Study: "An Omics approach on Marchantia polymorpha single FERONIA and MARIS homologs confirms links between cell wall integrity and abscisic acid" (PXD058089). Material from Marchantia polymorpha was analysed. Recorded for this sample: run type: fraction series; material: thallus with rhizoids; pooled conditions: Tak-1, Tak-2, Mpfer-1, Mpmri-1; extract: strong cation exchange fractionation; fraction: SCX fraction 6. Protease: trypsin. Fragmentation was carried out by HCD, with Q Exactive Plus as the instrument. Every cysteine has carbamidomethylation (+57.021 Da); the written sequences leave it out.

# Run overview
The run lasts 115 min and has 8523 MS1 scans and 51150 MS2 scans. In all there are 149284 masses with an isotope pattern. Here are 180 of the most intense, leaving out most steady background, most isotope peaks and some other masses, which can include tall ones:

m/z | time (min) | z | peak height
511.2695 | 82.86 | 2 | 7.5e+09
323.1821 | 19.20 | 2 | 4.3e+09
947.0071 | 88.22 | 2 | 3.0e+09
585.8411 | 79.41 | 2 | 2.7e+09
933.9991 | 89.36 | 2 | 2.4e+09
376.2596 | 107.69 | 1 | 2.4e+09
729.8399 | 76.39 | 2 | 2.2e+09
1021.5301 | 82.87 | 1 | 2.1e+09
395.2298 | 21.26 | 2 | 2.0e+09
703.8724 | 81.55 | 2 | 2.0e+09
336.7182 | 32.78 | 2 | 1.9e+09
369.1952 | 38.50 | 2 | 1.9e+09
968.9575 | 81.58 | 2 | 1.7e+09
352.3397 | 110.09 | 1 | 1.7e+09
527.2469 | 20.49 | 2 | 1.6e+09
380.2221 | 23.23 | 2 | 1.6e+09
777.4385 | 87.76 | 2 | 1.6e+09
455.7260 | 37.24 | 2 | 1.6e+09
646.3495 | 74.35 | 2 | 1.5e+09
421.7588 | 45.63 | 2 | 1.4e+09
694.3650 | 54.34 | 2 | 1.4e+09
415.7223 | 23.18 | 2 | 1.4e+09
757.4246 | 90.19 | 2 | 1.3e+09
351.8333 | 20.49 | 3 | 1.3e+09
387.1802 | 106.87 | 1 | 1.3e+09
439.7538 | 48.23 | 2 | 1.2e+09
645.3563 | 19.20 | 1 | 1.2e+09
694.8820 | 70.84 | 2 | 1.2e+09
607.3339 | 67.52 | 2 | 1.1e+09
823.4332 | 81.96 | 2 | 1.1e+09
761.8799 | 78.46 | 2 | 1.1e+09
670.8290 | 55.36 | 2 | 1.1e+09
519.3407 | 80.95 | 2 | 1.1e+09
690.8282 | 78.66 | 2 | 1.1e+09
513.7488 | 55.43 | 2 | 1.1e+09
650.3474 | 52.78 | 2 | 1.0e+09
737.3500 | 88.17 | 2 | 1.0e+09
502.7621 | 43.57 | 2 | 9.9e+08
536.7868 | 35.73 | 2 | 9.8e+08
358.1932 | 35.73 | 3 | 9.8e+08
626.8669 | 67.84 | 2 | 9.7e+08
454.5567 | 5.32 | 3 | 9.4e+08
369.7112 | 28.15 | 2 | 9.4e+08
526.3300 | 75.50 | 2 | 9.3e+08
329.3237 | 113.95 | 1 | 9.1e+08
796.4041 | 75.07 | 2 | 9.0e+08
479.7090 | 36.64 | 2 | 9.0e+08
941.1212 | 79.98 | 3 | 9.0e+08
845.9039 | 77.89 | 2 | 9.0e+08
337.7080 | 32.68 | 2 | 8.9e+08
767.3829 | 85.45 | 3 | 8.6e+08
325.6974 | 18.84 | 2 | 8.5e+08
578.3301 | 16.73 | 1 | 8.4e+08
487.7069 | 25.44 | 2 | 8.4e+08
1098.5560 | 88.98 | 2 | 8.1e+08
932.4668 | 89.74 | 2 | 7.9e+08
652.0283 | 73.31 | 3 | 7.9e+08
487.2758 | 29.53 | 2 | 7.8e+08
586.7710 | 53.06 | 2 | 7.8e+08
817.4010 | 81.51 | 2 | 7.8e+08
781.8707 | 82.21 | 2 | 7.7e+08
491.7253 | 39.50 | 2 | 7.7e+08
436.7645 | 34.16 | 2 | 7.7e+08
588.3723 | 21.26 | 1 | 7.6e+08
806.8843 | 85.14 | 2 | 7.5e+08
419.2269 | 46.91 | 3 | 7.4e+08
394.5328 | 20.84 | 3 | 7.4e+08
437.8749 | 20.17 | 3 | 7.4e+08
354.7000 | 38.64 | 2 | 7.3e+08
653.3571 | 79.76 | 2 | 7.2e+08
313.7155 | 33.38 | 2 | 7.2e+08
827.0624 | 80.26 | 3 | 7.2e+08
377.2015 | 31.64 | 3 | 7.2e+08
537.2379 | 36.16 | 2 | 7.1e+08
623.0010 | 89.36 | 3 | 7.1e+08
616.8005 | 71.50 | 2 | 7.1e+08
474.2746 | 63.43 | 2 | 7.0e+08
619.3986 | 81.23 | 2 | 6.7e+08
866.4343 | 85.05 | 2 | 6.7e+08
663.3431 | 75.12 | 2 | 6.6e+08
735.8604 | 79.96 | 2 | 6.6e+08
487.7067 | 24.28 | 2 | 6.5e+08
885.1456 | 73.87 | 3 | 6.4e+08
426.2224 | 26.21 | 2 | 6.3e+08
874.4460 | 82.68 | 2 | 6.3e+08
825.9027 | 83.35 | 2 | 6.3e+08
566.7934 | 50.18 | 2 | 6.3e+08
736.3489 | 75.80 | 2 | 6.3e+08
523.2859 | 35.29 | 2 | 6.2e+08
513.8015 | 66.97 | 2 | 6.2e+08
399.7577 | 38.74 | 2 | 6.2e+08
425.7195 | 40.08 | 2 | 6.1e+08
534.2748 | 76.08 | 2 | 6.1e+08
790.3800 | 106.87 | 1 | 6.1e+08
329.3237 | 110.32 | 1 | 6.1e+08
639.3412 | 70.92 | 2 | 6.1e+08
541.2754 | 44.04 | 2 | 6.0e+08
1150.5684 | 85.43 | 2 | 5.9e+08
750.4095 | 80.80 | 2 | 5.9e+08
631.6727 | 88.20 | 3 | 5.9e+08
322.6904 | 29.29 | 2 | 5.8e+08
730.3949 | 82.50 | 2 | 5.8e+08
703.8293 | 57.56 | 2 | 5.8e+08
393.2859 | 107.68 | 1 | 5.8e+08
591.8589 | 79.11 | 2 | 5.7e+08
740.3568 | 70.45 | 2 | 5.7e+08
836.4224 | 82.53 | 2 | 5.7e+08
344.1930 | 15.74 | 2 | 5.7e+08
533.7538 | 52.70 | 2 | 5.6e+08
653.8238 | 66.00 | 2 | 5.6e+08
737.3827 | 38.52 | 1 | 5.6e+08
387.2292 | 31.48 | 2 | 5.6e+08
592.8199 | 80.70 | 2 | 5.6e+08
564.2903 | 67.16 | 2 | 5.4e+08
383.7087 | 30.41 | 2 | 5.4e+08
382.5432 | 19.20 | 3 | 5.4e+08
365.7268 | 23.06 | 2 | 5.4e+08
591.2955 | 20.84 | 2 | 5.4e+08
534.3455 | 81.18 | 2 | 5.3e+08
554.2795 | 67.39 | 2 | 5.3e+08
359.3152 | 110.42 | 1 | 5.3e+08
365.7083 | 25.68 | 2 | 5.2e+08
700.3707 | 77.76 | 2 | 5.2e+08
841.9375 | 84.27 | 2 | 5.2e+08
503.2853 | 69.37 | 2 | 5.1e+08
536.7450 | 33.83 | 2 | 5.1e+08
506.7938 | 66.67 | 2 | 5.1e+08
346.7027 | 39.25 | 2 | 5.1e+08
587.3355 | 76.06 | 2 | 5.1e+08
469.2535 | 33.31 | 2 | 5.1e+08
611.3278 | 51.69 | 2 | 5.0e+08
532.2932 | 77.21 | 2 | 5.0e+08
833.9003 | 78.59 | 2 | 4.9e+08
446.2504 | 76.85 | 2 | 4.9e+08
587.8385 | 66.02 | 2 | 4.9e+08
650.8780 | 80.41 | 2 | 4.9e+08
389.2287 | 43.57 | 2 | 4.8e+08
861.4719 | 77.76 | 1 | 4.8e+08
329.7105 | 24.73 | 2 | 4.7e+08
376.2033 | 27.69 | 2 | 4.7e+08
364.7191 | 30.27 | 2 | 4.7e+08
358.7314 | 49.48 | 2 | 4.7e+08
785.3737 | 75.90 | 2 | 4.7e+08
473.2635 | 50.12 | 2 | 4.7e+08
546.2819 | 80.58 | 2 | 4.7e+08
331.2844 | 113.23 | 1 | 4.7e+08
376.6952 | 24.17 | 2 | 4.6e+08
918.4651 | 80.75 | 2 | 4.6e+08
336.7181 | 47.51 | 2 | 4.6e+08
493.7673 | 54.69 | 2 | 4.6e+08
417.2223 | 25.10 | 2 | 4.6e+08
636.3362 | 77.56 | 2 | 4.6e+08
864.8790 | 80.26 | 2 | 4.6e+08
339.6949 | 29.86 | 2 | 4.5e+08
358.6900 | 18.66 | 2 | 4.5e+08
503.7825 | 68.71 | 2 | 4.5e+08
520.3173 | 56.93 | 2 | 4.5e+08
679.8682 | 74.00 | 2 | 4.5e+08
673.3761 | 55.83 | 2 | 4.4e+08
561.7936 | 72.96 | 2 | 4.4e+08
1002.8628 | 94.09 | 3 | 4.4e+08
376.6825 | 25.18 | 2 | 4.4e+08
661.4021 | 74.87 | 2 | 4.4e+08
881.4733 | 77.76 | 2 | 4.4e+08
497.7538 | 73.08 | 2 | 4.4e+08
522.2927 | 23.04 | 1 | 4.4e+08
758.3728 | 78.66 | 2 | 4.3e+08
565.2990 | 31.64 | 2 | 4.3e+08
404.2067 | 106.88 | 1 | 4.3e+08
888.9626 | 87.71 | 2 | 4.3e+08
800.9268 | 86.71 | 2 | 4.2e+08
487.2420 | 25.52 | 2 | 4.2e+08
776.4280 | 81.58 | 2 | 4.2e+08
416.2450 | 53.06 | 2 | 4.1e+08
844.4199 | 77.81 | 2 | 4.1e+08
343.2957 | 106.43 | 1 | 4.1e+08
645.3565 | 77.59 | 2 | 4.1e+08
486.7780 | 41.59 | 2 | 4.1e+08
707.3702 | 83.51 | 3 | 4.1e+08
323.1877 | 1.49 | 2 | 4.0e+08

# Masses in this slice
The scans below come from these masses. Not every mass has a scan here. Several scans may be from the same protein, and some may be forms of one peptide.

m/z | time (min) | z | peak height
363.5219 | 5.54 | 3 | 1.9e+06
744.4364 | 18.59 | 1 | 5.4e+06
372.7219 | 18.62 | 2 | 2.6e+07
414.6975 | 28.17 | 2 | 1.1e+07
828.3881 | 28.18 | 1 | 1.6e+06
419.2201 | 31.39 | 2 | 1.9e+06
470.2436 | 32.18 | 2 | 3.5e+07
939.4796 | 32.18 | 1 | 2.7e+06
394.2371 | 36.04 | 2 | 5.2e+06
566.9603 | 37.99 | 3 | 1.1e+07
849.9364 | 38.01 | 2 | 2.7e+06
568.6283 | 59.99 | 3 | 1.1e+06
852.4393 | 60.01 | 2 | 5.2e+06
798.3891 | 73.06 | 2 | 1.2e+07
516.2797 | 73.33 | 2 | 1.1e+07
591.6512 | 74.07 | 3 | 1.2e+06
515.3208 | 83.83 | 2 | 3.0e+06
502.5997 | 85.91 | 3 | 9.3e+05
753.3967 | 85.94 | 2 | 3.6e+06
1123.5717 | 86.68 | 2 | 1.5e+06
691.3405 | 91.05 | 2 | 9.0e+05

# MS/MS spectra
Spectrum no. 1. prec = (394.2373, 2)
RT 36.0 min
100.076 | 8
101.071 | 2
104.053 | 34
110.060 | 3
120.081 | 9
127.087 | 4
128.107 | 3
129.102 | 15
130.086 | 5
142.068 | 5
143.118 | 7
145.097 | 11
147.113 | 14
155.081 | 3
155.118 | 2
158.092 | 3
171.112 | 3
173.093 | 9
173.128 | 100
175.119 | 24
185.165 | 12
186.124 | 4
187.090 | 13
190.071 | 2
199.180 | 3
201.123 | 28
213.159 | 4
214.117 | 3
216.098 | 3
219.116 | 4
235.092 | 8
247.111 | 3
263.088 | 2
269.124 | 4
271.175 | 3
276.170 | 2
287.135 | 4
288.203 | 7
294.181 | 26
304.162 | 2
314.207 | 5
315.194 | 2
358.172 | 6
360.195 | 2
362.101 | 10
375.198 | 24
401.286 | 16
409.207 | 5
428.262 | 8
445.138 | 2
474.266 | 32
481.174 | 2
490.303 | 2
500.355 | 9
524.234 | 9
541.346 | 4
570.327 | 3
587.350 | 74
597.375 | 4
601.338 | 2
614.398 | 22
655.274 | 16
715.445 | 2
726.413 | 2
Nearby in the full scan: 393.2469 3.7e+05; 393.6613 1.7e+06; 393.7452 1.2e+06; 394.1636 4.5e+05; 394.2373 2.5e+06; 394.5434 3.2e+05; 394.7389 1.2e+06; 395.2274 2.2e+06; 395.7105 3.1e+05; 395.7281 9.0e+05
Matched peaks: 143.12: int. VA-CO | 158.09: y1-NH3 | 171.11: int. VA | 173.13: a2 | 175.12: y1 | 185.17: int. LV-CO | 201.12: b2 | 213.16: int. LV | 287.14: y2-NH3 | 294.18: y5++ | 304.16: y2 | 314.21: b3 | 358.17: y3-NH3 | 375.20: y3 | 474.27: y4 | 570.33: y5-NH3 | 587.35: y5
Best candidate: SILVAER
Certainty: likely
Could also be: none found

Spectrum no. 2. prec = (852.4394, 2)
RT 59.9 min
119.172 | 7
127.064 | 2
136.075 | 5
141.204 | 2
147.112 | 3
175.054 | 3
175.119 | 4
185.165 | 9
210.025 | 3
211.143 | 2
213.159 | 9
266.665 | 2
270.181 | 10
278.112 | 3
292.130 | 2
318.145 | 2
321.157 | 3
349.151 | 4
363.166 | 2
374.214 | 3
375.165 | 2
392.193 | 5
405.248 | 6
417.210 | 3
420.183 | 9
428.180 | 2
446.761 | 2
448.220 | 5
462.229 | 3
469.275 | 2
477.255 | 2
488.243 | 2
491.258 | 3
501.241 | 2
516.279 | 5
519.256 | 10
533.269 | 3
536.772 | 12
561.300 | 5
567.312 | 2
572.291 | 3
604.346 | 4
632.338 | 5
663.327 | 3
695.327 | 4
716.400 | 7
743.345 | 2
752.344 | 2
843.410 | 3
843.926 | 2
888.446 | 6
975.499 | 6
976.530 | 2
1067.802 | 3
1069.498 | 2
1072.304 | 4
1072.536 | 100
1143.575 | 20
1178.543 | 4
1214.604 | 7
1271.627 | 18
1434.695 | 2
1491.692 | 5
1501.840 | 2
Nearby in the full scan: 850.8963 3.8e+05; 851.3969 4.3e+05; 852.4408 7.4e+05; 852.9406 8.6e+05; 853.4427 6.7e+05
Matched peaks: 136.08: Y immonium | 175.12: y1 | 185.17: a2 | 213.16: b2 | 270.18: b3 | 278.11: int. GYG | 292.13: int. YGA | 349.15: int. GYGA | 363.17: int. YGAA | 374.21: y3 | 488.24: y10++ | 536.77: y11++ | 561.30: b6 | 572.29: y12++ | 604.35: a7 | 632.34: b7 | 716.40: y7 | 843.93: precursor-NH3++ | 888.45: y9 | 975.50: y10 | 1072.54: y11 | 1143.58: y12 | 1214.60: y13 | 1271.63: y14 | 1434.70: y15 | 1491.69: y16
Best candidate: VIGYGAAPSGDVSGVAQR
Certainty: near certain
Could also be: none found

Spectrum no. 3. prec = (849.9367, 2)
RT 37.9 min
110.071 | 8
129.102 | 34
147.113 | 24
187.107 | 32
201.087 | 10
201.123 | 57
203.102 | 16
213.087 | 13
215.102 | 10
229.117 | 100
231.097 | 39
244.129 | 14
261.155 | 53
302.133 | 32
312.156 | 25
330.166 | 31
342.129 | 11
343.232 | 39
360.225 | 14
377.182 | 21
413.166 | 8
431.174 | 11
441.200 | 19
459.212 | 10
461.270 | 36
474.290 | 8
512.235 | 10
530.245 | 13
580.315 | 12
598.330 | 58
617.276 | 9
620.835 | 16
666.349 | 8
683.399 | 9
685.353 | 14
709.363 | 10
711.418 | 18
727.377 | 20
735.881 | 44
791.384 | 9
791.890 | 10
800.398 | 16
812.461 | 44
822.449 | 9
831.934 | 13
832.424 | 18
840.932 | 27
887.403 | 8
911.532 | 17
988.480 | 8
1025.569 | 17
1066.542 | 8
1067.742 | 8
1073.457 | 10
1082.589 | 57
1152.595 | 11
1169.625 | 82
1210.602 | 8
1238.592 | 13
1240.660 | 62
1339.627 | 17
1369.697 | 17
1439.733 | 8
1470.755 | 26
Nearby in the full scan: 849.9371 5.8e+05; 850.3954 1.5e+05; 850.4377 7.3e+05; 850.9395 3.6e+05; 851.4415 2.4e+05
Matched peaks: 110.07: H immonium | 129.10: y1-H2O | 147.11: y1 | 201.09: int. EA | 201.12: a2 | 203.10: int. ET-CO | 213.09: int. ET-H2O | 229.12: b2 | 231.10: int. ET | 244.13: y2-NH3 | 261.16: y2 | 302.13: int. TEA | 312.16: b3-H2O | 330.17: b3 | 360.23: y3 | 431.17: int. ETEA | 441.20: b4-H2O | 459.21: b4 | 461.27: y4 | 512.24: b5-H2O | 530.25: b5 | 580.32: y5-H2O | 598.33: y5 | 617.28: b6 | 620.84: y12++ | 685.35: y13++ | 711.42: y6 | 727.38: y14-NH3++ | 735.88: y14++ | 791.38: y15-H2O++ | 791.89: y15-NH3++ | 800.40: y15++ | 812.46: y7 | 840.93: precursor-H2O++ | 887.40: b9 | 911.53: y8 | 1025.57: y9 | 1082.59: y10 | 1152.60: y11-NH3 | 1169.63: y11 | 1210.60: a12 | 1238.59: b12 | 1240.66: y12 | 1339.63: b13 | 1369.70: y13 | 1470.76: y14
Best candidate: VETEASGNVTLHTVNK
Certainty: near certain
Could also be: none found

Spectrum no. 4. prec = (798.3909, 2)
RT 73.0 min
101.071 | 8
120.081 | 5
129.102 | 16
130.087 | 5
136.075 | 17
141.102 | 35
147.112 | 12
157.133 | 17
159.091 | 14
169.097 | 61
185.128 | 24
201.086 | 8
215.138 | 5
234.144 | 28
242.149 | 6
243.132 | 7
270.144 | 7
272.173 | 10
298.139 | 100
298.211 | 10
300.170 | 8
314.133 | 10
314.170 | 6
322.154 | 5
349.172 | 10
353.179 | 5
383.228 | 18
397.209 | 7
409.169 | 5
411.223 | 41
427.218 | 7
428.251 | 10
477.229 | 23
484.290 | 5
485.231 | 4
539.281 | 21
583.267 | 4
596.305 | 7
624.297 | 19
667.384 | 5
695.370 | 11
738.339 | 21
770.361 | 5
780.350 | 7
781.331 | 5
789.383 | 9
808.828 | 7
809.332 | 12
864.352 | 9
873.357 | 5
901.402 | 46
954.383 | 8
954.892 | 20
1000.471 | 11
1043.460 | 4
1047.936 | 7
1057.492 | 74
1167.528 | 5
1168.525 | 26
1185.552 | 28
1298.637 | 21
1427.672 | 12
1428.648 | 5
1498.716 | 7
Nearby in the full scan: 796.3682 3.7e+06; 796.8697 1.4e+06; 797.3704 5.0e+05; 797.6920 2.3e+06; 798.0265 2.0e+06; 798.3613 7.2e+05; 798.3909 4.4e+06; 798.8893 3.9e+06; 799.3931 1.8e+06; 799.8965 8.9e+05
Matched peaks: 101.07: Q immonium | 120.08: F immonium | 129.10: y1-H2O | 130.09: y1-NH3 | 136.08: Y immonium | 141.10: a2 | 147.11: y1 | 169.10: b2 | 201.09: int. AE | 215.14: int. EL-CO | 234.14: y2 | 242.15: int. LQ | 243.13: int. EL | 270.14: a3 | 298.14: b3 | 314.17: int. AEL | 349.17: y3 | 383.23: a4 | 411.22: b4 | 477.23: y5 | 539.28: b5 | 596.31: b6 | 624.30: y6 | 695.37: b7 | 738.34: y7 | 789.38: precursor-H2O++ | 901.40: y8 | 1000.47: y9 | 1057.49: y10 | 1168.53: y11-NH3 | 1185.55: y11 | 1298.64: y12 | 1427.67: y13 | 1498.72: y14
Best candidate: PAELQGVYNFGADSK
Certainty: near certain
Could also be: none found

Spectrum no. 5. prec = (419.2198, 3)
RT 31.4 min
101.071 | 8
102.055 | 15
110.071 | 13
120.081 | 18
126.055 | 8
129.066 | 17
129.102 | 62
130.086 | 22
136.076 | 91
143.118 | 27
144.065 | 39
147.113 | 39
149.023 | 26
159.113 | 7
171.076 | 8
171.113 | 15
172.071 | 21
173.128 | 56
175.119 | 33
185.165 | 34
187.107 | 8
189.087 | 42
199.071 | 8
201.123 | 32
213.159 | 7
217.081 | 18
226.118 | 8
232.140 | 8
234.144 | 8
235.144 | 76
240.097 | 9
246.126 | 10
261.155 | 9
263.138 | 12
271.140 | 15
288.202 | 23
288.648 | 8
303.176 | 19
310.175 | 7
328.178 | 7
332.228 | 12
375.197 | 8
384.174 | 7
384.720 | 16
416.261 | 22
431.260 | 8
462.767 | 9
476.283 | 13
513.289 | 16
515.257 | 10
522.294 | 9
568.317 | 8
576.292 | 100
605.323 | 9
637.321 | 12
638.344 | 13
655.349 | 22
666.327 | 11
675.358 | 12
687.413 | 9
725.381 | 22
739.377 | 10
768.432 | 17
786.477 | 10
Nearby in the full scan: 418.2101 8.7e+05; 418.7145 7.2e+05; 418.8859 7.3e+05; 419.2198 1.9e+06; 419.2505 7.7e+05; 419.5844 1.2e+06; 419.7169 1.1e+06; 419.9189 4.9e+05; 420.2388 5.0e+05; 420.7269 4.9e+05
Matched peaks: 110.07: H immonium | 129.10: y1-H2O | 130.09: y1-NH3 | 147.11: y1 | 189.09: a2 | 199.07: b2-H2O | 217.08: b2 | 261.16: y2 | 328.18: y6++ | 384.72: y7++ | 431.26: y4 | 462.77: y9++ | 568.32: y5 | 655.35: y6 | 768.43: y7
Best candidate: DTNGVISHAVNK picked at isotope +1
Certainty: near certain
Could also be: none found

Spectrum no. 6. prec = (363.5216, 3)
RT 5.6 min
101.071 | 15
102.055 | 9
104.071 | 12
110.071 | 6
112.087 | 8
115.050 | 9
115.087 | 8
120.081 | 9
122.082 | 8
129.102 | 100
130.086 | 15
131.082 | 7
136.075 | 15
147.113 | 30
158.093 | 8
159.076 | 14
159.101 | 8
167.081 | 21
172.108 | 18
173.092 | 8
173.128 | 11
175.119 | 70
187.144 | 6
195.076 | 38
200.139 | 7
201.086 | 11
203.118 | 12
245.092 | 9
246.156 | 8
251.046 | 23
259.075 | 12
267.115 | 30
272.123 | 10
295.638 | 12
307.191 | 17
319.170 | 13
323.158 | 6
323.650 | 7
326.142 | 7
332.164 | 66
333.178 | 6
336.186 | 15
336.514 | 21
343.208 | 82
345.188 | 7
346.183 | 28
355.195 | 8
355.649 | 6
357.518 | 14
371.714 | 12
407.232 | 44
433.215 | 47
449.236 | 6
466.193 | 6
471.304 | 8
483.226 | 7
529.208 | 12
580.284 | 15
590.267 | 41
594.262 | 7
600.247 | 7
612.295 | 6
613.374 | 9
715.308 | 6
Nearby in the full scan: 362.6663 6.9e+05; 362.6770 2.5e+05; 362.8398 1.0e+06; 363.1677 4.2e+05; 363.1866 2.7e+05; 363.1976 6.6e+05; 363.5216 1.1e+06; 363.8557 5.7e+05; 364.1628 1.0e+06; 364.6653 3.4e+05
Matched peaks: 101.07: a1 | 102.06: E immonium | 112.09: R-NH3 immonium | 158.09: y1-NH3 | 172.11: y3++ | 175.12: y1 | 246.16: y2 | 259.08: b2-NH3 | 272.12: int. AEA | 307.19: y6++ | 343.21: y3 | 357.52: precursor-H2O+++ | 371.71: y7++ | 407.23: y8++ | 471.30: y4 | 529.21: b5-H2O | 600.25: b6-H2O | 613.37: y6
Best candidate: QM[Oxidation]AEAAKPAR
Certainty: near certain
Could also be: none found

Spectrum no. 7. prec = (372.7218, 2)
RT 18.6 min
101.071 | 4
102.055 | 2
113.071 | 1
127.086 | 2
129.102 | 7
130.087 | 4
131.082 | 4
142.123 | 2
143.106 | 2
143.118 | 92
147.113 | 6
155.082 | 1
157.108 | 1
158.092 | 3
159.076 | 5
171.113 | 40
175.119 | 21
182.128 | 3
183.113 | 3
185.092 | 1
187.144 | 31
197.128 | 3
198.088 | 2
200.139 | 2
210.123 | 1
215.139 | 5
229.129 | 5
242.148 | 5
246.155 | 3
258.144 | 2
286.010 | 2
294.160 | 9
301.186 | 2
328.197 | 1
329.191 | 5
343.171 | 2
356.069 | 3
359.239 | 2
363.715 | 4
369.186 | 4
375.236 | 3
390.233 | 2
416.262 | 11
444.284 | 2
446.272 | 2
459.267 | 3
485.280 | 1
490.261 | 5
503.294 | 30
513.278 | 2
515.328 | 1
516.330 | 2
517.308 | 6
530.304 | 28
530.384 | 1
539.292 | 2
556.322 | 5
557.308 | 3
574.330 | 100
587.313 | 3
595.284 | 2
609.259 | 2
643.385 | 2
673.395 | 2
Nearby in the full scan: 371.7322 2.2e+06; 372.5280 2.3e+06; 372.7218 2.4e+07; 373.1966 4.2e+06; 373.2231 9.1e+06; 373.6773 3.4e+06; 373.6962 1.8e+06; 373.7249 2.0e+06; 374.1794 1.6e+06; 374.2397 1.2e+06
Matched peaks: 131.08: int. AS-CO | 143.12: a2 | 157.11: y1-H2O | 158.09: y1-NH3 | 159.08: int. AS | 171.11: b2 | 175.12: y1 | 229.13: y2-NH3 | 242.15: b3 | 246.16: y2 | 258.14: int. VAS | 328.20: y7-H2O++ | 359.24: y3 | 363.72: precursor-H2O++ | 416.26: y4 | 485.28: y5-H2O | 503.29: y5 | 556.32: y6-H2O | 557.31: y6-NH3 | 574.33: y6 | 673.40: y7
Best candidate: AVASGLAR
Certainty: near certain
Could also be: none found

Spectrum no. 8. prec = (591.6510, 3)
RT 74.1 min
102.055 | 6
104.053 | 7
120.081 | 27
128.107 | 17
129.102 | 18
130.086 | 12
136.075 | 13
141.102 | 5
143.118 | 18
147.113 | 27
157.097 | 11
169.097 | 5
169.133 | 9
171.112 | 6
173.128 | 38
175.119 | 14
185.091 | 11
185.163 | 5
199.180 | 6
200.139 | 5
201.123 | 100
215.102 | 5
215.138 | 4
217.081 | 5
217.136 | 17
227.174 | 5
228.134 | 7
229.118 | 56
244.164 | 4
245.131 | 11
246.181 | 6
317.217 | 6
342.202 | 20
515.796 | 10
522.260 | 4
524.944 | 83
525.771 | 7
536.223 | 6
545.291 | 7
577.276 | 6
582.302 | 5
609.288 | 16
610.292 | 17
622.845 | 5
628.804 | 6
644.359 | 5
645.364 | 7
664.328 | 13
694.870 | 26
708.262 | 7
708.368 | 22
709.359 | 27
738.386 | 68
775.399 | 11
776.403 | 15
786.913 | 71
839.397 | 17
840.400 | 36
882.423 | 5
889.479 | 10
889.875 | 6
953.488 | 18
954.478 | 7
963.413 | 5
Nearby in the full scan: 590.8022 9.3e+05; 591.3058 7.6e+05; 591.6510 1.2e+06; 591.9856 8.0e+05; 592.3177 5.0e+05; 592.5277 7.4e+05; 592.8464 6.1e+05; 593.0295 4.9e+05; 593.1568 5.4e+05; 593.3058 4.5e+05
Matched peaks: 102.06: E immonium | 129.10: y1-H2O | 130.09: y1-NH3 | 147.11: y1 | 173.13: a2 | 201.12: b2 | 246.18: y2 | 317.22: y3 | 515.80: y9++ | 524.94: y15+++ | 622.85: y11++ | 694.87: y13++ | 738.39: y14++ | 786.91: y15++
Best candidate: VTPSGSVDVSRLEEAVK
Certainty: near certain
Could also be: none found

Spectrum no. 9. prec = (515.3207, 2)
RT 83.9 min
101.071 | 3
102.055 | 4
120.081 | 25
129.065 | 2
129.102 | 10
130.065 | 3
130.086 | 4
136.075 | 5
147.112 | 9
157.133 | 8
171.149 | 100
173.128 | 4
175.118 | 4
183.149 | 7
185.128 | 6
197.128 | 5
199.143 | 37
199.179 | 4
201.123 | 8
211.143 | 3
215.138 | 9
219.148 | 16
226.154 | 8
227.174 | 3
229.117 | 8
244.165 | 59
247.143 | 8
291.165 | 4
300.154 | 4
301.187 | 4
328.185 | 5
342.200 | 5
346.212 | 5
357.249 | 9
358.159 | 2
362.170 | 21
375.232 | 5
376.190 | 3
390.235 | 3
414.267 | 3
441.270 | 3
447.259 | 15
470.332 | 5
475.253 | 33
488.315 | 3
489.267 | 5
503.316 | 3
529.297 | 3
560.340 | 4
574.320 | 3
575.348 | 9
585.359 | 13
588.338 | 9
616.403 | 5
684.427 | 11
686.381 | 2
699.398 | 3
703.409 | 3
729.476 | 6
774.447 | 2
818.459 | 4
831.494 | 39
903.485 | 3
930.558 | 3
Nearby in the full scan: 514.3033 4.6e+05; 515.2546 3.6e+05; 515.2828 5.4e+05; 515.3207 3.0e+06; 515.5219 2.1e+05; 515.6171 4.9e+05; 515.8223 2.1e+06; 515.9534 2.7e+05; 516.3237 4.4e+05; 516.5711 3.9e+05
Matched peaks: 120.08: F immonium | 129.10: y1-H2O | 130.09: y1-NH3 | 147.11: y1 | 171.15: a2 | 183.15: int. IP-CO | 199.14: b2 | 199.18: int. II-CO | 201.12: int. DI-CO | 211.14: int. IP | 219.15: int. VF-CO | 226.15: y2-H2O | 227.17: int. II | 229.12: int. DI | 244.17: y2 | 247.14: int. VF | 328.19: int. VDI | 342.20: int. DII | 346.21: b3 | 357.25: y3 | 362.17: int. FVD | 441.27: int. VDII | 470.33: y4 | 475.25: int. FVDI | 585.36: y5 | 684.43: y6 | 831.49: y7 | 930.56: y8
Best candidate: VVFVDIIPK
Certainty: near certain
Could also be: none found

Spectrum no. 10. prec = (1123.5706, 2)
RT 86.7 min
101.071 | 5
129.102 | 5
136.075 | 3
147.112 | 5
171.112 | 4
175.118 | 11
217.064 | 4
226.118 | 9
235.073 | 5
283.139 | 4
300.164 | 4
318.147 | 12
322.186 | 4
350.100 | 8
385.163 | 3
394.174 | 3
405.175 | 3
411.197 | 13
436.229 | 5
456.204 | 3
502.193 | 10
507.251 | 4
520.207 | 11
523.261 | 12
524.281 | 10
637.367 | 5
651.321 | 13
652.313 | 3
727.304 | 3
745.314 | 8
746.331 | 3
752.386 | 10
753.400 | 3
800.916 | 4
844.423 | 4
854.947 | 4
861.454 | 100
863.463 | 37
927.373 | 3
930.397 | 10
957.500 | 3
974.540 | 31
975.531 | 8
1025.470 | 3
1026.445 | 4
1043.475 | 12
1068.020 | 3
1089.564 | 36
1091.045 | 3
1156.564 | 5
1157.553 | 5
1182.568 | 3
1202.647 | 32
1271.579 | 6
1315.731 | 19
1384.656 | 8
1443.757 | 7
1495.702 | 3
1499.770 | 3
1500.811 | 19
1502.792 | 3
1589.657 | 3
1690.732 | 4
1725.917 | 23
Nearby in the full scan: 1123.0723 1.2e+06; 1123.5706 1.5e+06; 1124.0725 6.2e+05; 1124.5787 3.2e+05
Matched peaks: 101.07: Q immonium | 171.11: b2 | 175.12: y1 | 217.06: int. M[Oxidation]S-H2O | 226.12: int. PQ | 235.07: int. M[Oxidation]S | 283.14: int. PQG | 318.15: b3 | 322.19: y2 | 350.10: int. M[Oxidation]SD | 405.18: b4 | 411.20: int. PQGQ | 436.23: y3 | 456.20: b5-CH4SO | 502.19: b5-H2O | 520.21: b5 | 523.26: y4 | 524.28: int. PQGQI | 637.37: int. PQGQII | 651.32: y5 | 727.30: b7-H2O | 745.31: b7 | 844.42: y7-NH3 | 854.95: y15-NH3++ | 861.45: y7 | 863.46: y15++ | 930.40: b9 | 957.50: y8-NH3 | 974.54: y8 | 1025.47: b10-H2O | 1026.45: b10-NH3 | 1043.48: b10 | 1089.56: y9 | 1156.56: b11 | 1202.65: y10 | 1271.58: b12 | 1315.73: y11 | 1384.66: b13 | 1500.81: y13 | 1725.92: y15
Best candidate: GLM[Oxidation]SDPQGQIIDLPIQSNFR picked at isotope +1
Certainty: near certain
Could also be: none found

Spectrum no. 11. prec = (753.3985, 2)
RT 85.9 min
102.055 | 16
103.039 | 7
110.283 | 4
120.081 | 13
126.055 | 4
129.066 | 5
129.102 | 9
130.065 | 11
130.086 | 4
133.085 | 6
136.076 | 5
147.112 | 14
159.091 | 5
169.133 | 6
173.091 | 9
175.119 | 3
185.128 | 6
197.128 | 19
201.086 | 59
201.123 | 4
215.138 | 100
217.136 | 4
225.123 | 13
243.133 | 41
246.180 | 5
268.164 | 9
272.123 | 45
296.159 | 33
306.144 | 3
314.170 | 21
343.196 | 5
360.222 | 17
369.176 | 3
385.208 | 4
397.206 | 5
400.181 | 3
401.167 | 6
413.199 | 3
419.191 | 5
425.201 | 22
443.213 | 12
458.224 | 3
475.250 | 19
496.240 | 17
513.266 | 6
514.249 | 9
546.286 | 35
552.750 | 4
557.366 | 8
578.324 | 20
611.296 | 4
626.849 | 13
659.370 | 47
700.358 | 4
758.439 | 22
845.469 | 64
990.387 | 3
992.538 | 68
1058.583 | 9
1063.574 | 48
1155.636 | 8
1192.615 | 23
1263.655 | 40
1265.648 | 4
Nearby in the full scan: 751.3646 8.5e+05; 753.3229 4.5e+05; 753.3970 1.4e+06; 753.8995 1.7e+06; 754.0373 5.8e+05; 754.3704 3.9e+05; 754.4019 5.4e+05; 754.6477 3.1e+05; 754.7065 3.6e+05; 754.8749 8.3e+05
Matched peaks: 102.06: a1 | 120.08: F immonium | 129.10: y1-H2O | 130.09: y1-NH3 | 147.11: y1 | 173.09: int. AE-CO | 185.13: int. IA | 201.09: int. AE | 215.14: a2 | 225.12: b2-H2O | 243.13: b2 | 246.18: y2 | 272.12: int. AEA | 296.16: b3-H2O | 306.14: int. AFS | 314.17: b3 | 343.20: y3-NH3 | 360.22: y3 | 385.21: int. IAEA | 400.18: int. ADNV | 419.19: int. AEAF | 425.20: b4-H2O | 443.21: b4 | 458.22: y4-NH3 | 475.25: y4 | 496.24: b5-H2O | 514.25: b5 | 546.29: y5 | 659.37: y6 | 758.44: y7 | 845.47: y8 | 992.54: y9 | 1063.57: y10 | 1192.62: y11 | 1263.66: y12
Best candidate: EIAEAFSVLADNVK
Certainty: near certain
Could also be: none found

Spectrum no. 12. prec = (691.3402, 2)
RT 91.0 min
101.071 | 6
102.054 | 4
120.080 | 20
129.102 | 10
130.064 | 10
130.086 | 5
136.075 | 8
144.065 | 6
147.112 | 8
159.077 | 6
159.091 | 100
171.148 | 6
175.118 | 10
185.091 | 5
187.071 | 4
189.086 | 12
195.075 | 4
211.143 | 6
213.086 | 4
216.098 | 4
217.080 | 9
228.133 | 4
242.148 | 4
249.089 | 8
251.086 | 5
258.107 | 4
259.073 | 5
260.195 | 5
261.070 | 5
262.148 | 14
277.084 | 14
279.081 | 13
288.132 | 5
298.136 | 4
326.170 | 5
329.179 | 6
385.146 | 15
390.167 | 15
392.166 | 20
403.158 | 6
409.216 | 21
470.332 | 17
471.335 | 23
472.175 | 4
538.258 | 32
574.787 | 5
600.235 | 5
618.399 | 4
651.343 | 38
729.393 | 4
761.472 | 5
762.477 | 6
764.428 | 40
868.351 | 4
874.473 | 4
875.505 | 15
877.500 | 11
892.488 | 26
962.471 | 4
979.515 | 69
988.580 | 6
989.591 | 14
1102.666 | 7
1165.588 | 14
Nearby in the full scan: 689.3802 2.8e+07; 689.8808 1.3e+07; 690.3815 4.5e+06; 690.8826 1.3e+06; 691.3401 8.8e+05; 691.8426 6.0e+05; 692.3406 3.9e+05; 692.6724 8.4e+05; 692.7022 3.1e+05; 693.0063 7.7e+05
Matched peaks: 101.07: Q immonium | 102.05: E immonium | 120.08: F immonium | 159.09: W immonium | 175.12: y1 | 189.09: a2 | 216.10: int. SQ | 217.08: b2 | 242.15: int. QL | 262.15: y2 | 288.13: int. TW | 326.17: y5++ | 329.18: int. SQL | 385.15: b3-H2O | 403.16: b3 | 409.22: y3 | 472.18: b4-H2O | 538.26: y4 | 574.79: y9-NH3++ | 600.24: b5-H2O | 651.34: y5 | 764.43: y6 | 874.47: y7-H2O | 892.49: y7 | 979.52: y8 | 1165.59: y9
Best candidate: DTWSQLLEFSR
Certainty: near certain
Could also be: none found

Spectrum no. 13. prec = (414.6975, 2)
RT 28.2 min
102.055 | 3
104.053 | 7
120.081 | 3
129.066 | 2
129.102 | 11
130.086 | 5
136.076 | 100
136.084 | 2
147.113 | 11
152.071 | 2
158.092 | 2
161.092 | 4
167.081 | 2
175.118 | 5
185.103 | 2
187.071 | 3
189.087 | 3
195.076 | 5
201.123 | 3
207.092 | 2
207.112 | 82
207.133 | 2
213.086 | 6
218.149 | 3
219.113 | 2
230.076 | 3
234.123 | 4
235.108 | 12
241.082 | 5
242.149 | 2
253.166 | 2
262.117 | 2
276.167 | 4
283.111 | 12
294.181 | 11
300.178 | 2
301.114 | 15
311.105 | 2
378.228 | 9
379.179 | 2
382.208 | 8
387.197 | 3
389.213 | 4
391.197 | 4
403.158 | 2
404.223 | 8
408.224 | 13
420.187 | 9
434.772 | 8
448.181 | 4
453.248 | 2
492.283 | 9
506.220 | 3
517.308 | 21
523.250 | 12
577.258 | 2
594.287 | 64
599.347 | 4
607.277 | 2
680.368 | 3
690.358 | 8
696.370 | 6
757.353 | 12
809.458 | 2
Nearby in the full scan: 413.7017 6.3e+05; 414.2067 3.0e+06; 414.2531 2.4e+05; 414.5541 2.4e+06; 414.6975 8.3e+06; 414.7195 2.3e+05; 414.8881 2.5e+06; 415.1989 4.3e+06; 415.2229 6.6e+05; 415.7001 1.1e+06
Matched peaks: 120.08: F immonium | 129.10: y1-H2O | 130.09: y1-NH3 | 136.08: Y immonium | 147.11: y1 | 187.07: int. AD | 207.11: a2 | 230.08: int. DN | 234.12: int. NF-CO | 235.11: b2 | 262.12: int. NF | 294.18: y2 | 301.11: int. ADN | 379.18: y6++ | 391.20: y3-NH3 | 403.16: b4-H2O | 408.22: y3 | 448.18: int. ADNF | 506.22: y4-NH3 | 523.25: y4 | 577.26: y5-NH3 | 594.29: y5 | 757.35: y6
Best candidate: AYADNFK
Certainty: near certain
Could also be: none found

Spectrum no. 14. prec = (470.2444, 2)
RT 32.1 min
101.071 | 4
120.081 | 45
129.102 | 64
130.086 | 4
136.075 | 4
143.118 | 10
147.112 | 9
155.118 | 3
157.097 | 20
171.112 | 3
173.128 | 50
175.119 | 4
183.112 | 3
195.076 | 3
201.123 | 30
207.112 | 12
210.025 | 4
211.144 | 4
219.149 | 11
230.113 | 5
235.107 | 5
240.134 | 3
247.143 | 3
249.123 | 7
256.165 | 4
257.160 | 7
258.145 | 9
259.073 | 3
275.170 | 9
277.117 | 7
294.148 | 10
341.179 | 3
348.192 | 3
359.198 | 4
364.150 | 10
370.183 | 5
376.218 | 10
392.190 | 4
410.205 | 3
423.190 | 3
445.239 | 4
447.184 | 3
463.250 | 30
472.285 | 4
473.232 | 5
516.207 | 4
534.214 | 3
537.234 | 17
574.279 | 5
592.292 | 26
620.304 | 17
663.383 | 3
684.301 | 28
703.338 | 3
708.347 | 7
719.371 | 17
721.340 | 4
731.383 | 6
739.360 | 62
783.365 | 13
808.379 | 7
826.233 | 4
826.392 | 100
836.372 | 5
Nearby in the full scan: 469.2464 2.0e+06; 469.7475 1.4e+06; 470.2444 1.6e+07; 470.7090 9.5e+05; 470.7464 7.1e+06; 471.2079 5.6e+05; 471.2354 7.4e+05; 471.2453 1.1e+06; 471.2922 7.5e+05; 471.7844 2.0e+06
Matched peaks: 101.07: Q immonium | 120.08: F immonium | 129.10: y1-H2O | 130.09: y1-NH3 | 147.11: y1 | 173.13: a2 | 183.11: b2-H2O | 201.12: b2 | 207.11: int. SF-CO | 230.11: int. TQ | 235.11: int. SF | 249.12: int. FE-CO | 257.16: y2-H2O | 258.15: y2-NH3 | 275.17: y2 | 277.12: int. FE | 348.19: b3 | 364.15: int. SFE | 370.18: y6++ | 376.22: y3 | 445.24: y4-H2O | 463.25: y4 | 574.28: y5-H2O | 592.29: y5 | 739.36: y6 | 808.38: y7-H2O | 826.39: y7
Best candidate: ISFESTQK
Certainty: near certain
Could also be: none found

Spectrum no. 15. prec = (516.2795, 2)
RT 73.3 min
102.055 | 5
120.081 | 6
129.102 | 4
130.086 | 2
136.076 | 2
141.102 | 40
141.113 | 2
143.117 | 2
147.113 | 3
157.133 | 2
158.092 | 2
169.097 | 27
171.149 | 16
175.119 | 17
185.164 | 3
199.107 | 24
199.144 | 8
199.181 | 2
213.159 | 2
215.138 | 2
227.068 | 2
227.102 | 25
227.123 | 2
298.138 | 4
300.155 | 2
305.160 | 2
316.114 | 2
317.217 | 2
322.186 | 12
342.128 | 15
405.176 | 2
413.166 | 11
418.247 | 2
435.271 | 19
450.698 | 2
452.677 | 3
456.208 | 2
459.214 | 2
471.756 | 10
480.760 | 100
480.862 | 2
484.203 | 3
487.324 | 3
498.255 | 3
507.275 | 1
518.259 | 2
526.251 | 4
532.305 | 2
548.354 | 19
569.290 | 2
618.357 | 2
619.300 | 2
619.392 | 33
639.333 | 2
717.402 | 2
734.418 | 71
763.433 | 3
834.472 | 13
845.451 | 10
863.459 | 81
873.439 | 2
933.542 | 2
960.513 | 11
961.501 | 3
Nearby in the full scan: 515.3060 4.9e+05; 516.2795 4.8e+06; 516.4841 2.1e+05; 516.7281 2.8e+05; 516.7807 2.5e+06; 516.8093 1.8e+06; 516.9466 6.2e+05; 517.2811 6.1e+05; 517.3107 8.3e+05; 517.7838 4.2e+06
Matched peaks: 102.06: E immonium | 120.08: F immonium | 141.10: a2 | 158.09: y1-NH3 | 169.10: b2 | 175.12: y1 | 199.11: int. PE-CO | 227.10: int. PE | 298.14: b3 | 300.16: int. DAL | 305.16: y2-NH3 | 316.11: int. EDA | 322.19: y2 | 342.13: int. PED | 413.17: b4 | 418.25: y3-NH3 | 435.27: y3 | 456.21: a5 | 471.76: y8-H2O++ | 480.76: y8++ | 484.20: b5 | 507.28: precursor-H2O++ | 526.25: int. PEDAL | 548.35: y4 | 619.39: y5 | 639.33: int. PEDALL | 734.42: y6 | 845.45: y7-H2O | 863.46: y7 | 960.51: y8
Best candidate: APEDALLFR
Certainty: near certain
Could also be: none found

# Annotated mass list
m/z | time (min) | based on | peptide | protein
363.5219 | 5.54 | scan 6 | QM[Oxidation]AEAAKPAR | nicotinate-nucleotide diphosphorylase (carboxylating) (A0A176W7N6)
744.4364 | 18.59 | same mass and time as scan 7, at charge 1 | AVASGLAR | 4-coumarate--CoA ligase (A0A176WHW4)
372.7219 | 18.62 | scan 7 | AVASGLAR | 4-coumarate--CoA ligase (A0A176WHW4)
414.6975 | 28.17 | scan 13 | AYADNFK | NADH dehydrogenase [ubiquinone] iron-sulfur protein 4, mitochondrial (A0A176WIV5)
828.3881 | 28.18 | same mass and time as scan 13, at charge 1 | AYADNFK | NADH dehydrogenase [ubiquinone] iron-sulfur protein 4, mitochondrial (A0A176WIV5)
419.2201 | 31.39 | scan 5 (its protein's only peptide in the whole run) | DTNGVISHAVNK picked at isotope +1 | Gluconeogenesis factor (A0A176VXE4) (rests on one peptide)
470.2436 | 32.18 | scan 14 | ISFESTQK | NADH dehydrogenase [ubiquinone] iron-sulfur protein 4, mitochondrial (A0A176WIV5)
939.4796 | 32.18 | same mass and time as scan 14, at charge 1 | ISFESTQK | NADH dehydrogenase [ubiquinone] iron-sulfur protein 4, mitochondrial (A0A176WIV5)
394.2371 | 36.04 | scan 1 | SILVAER (uncertain) | nicotinate-nucleotide diphosphorylase (carboxylating) (A0A176W7N6), if the peptide is right
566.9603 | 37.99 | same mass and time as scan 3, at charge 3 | VETEASGNVTLHTVNK | nicotinate-nucleotide diphosphorylase (carboxylating) (A0A176W7N6)
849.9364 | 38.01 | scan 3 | VETEASGNVTLHTVNK | nicotinate-nucleotide diphosphorylase (carboxylating) (A0A176W7N6)
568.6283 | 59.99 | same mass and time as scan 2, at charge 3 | VIGYGAAPSGDVSGVAQR | 4-coumarate--CoA ligase (A0A176WHW4)
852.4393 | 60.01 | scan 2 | VIGYGAAPSGDVSGVAQR | 4-coumarate--CoA ligase (A0A176WHW4)
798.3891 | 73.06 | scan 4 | PAELQGVYNFGADSK | NADH dehydrogenase [ubiquinone] iron-sulfur protein 4, mitochondrial (A0A176WIV5)
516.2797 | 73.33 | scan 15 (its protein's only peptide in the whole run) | APEDALLFR | Peroxin-7 (A0A2R6X829) (rests on one peptide)
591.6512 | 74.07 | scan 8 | VTPSGSVDVSRLEEAVK | nicotinate-nucleotide diphosphorylase (carboxylating) (A0A176W7N6)
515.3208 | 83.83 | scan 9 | VVFVDIIPK | 4-coumarate--CoA ligase (A0A176WHW4)
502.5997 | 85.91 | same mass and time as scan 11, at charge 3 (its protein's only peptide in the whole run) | EIAEAFSVLADNVK | Glycolipid transfer protein domain-containing protein (A0A176W0H8) (rests on one peptide)
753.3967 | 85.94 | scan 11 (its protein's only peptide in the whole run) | EIAEAFSVLADNVK | Glycolipid transfer protein domain-containing protein (A0A176W0H8) (rests on one peptide)
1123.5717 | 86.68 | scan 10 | GLM[Oxidation]SDPQGQIIDLPIQSNFR picked at isotope +1 | rpoC2
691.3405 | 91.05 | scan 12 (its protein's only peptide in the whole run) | DTWSQLLEFSR | Defective in cullin neddylation protein (A0A176WPC5) (rests on one peptide)

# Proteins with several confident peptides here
- Scans 2, 7 and 9: 3 peptides of 4-coumarate--CoA ligase (AXG93_219s1020, A0A176WHW4). These scans cover residues 64-71, 313-330 and 519-527 of its 548 residues.
- Scans 3, 6 and 8: 3 peptides of nicotinate-nucleotide diphosphorylase (carboxylating) (AXG93_3036s1260, A0A176W7N6). These scans cover residues 330-339, 442-458 and 464-479 of its 514 residues. Scan 1 may belong here too.
- Scans 4, 13 and 14: 3 peptides of NADH dehydrogenase [ubiquinone] iron-sulfur protein 4, mitochondrial (AXG93_1865s1230, A0A176WIV5). These scans cover residues 24-38, 84-91 and 147-153 of its 162 residues.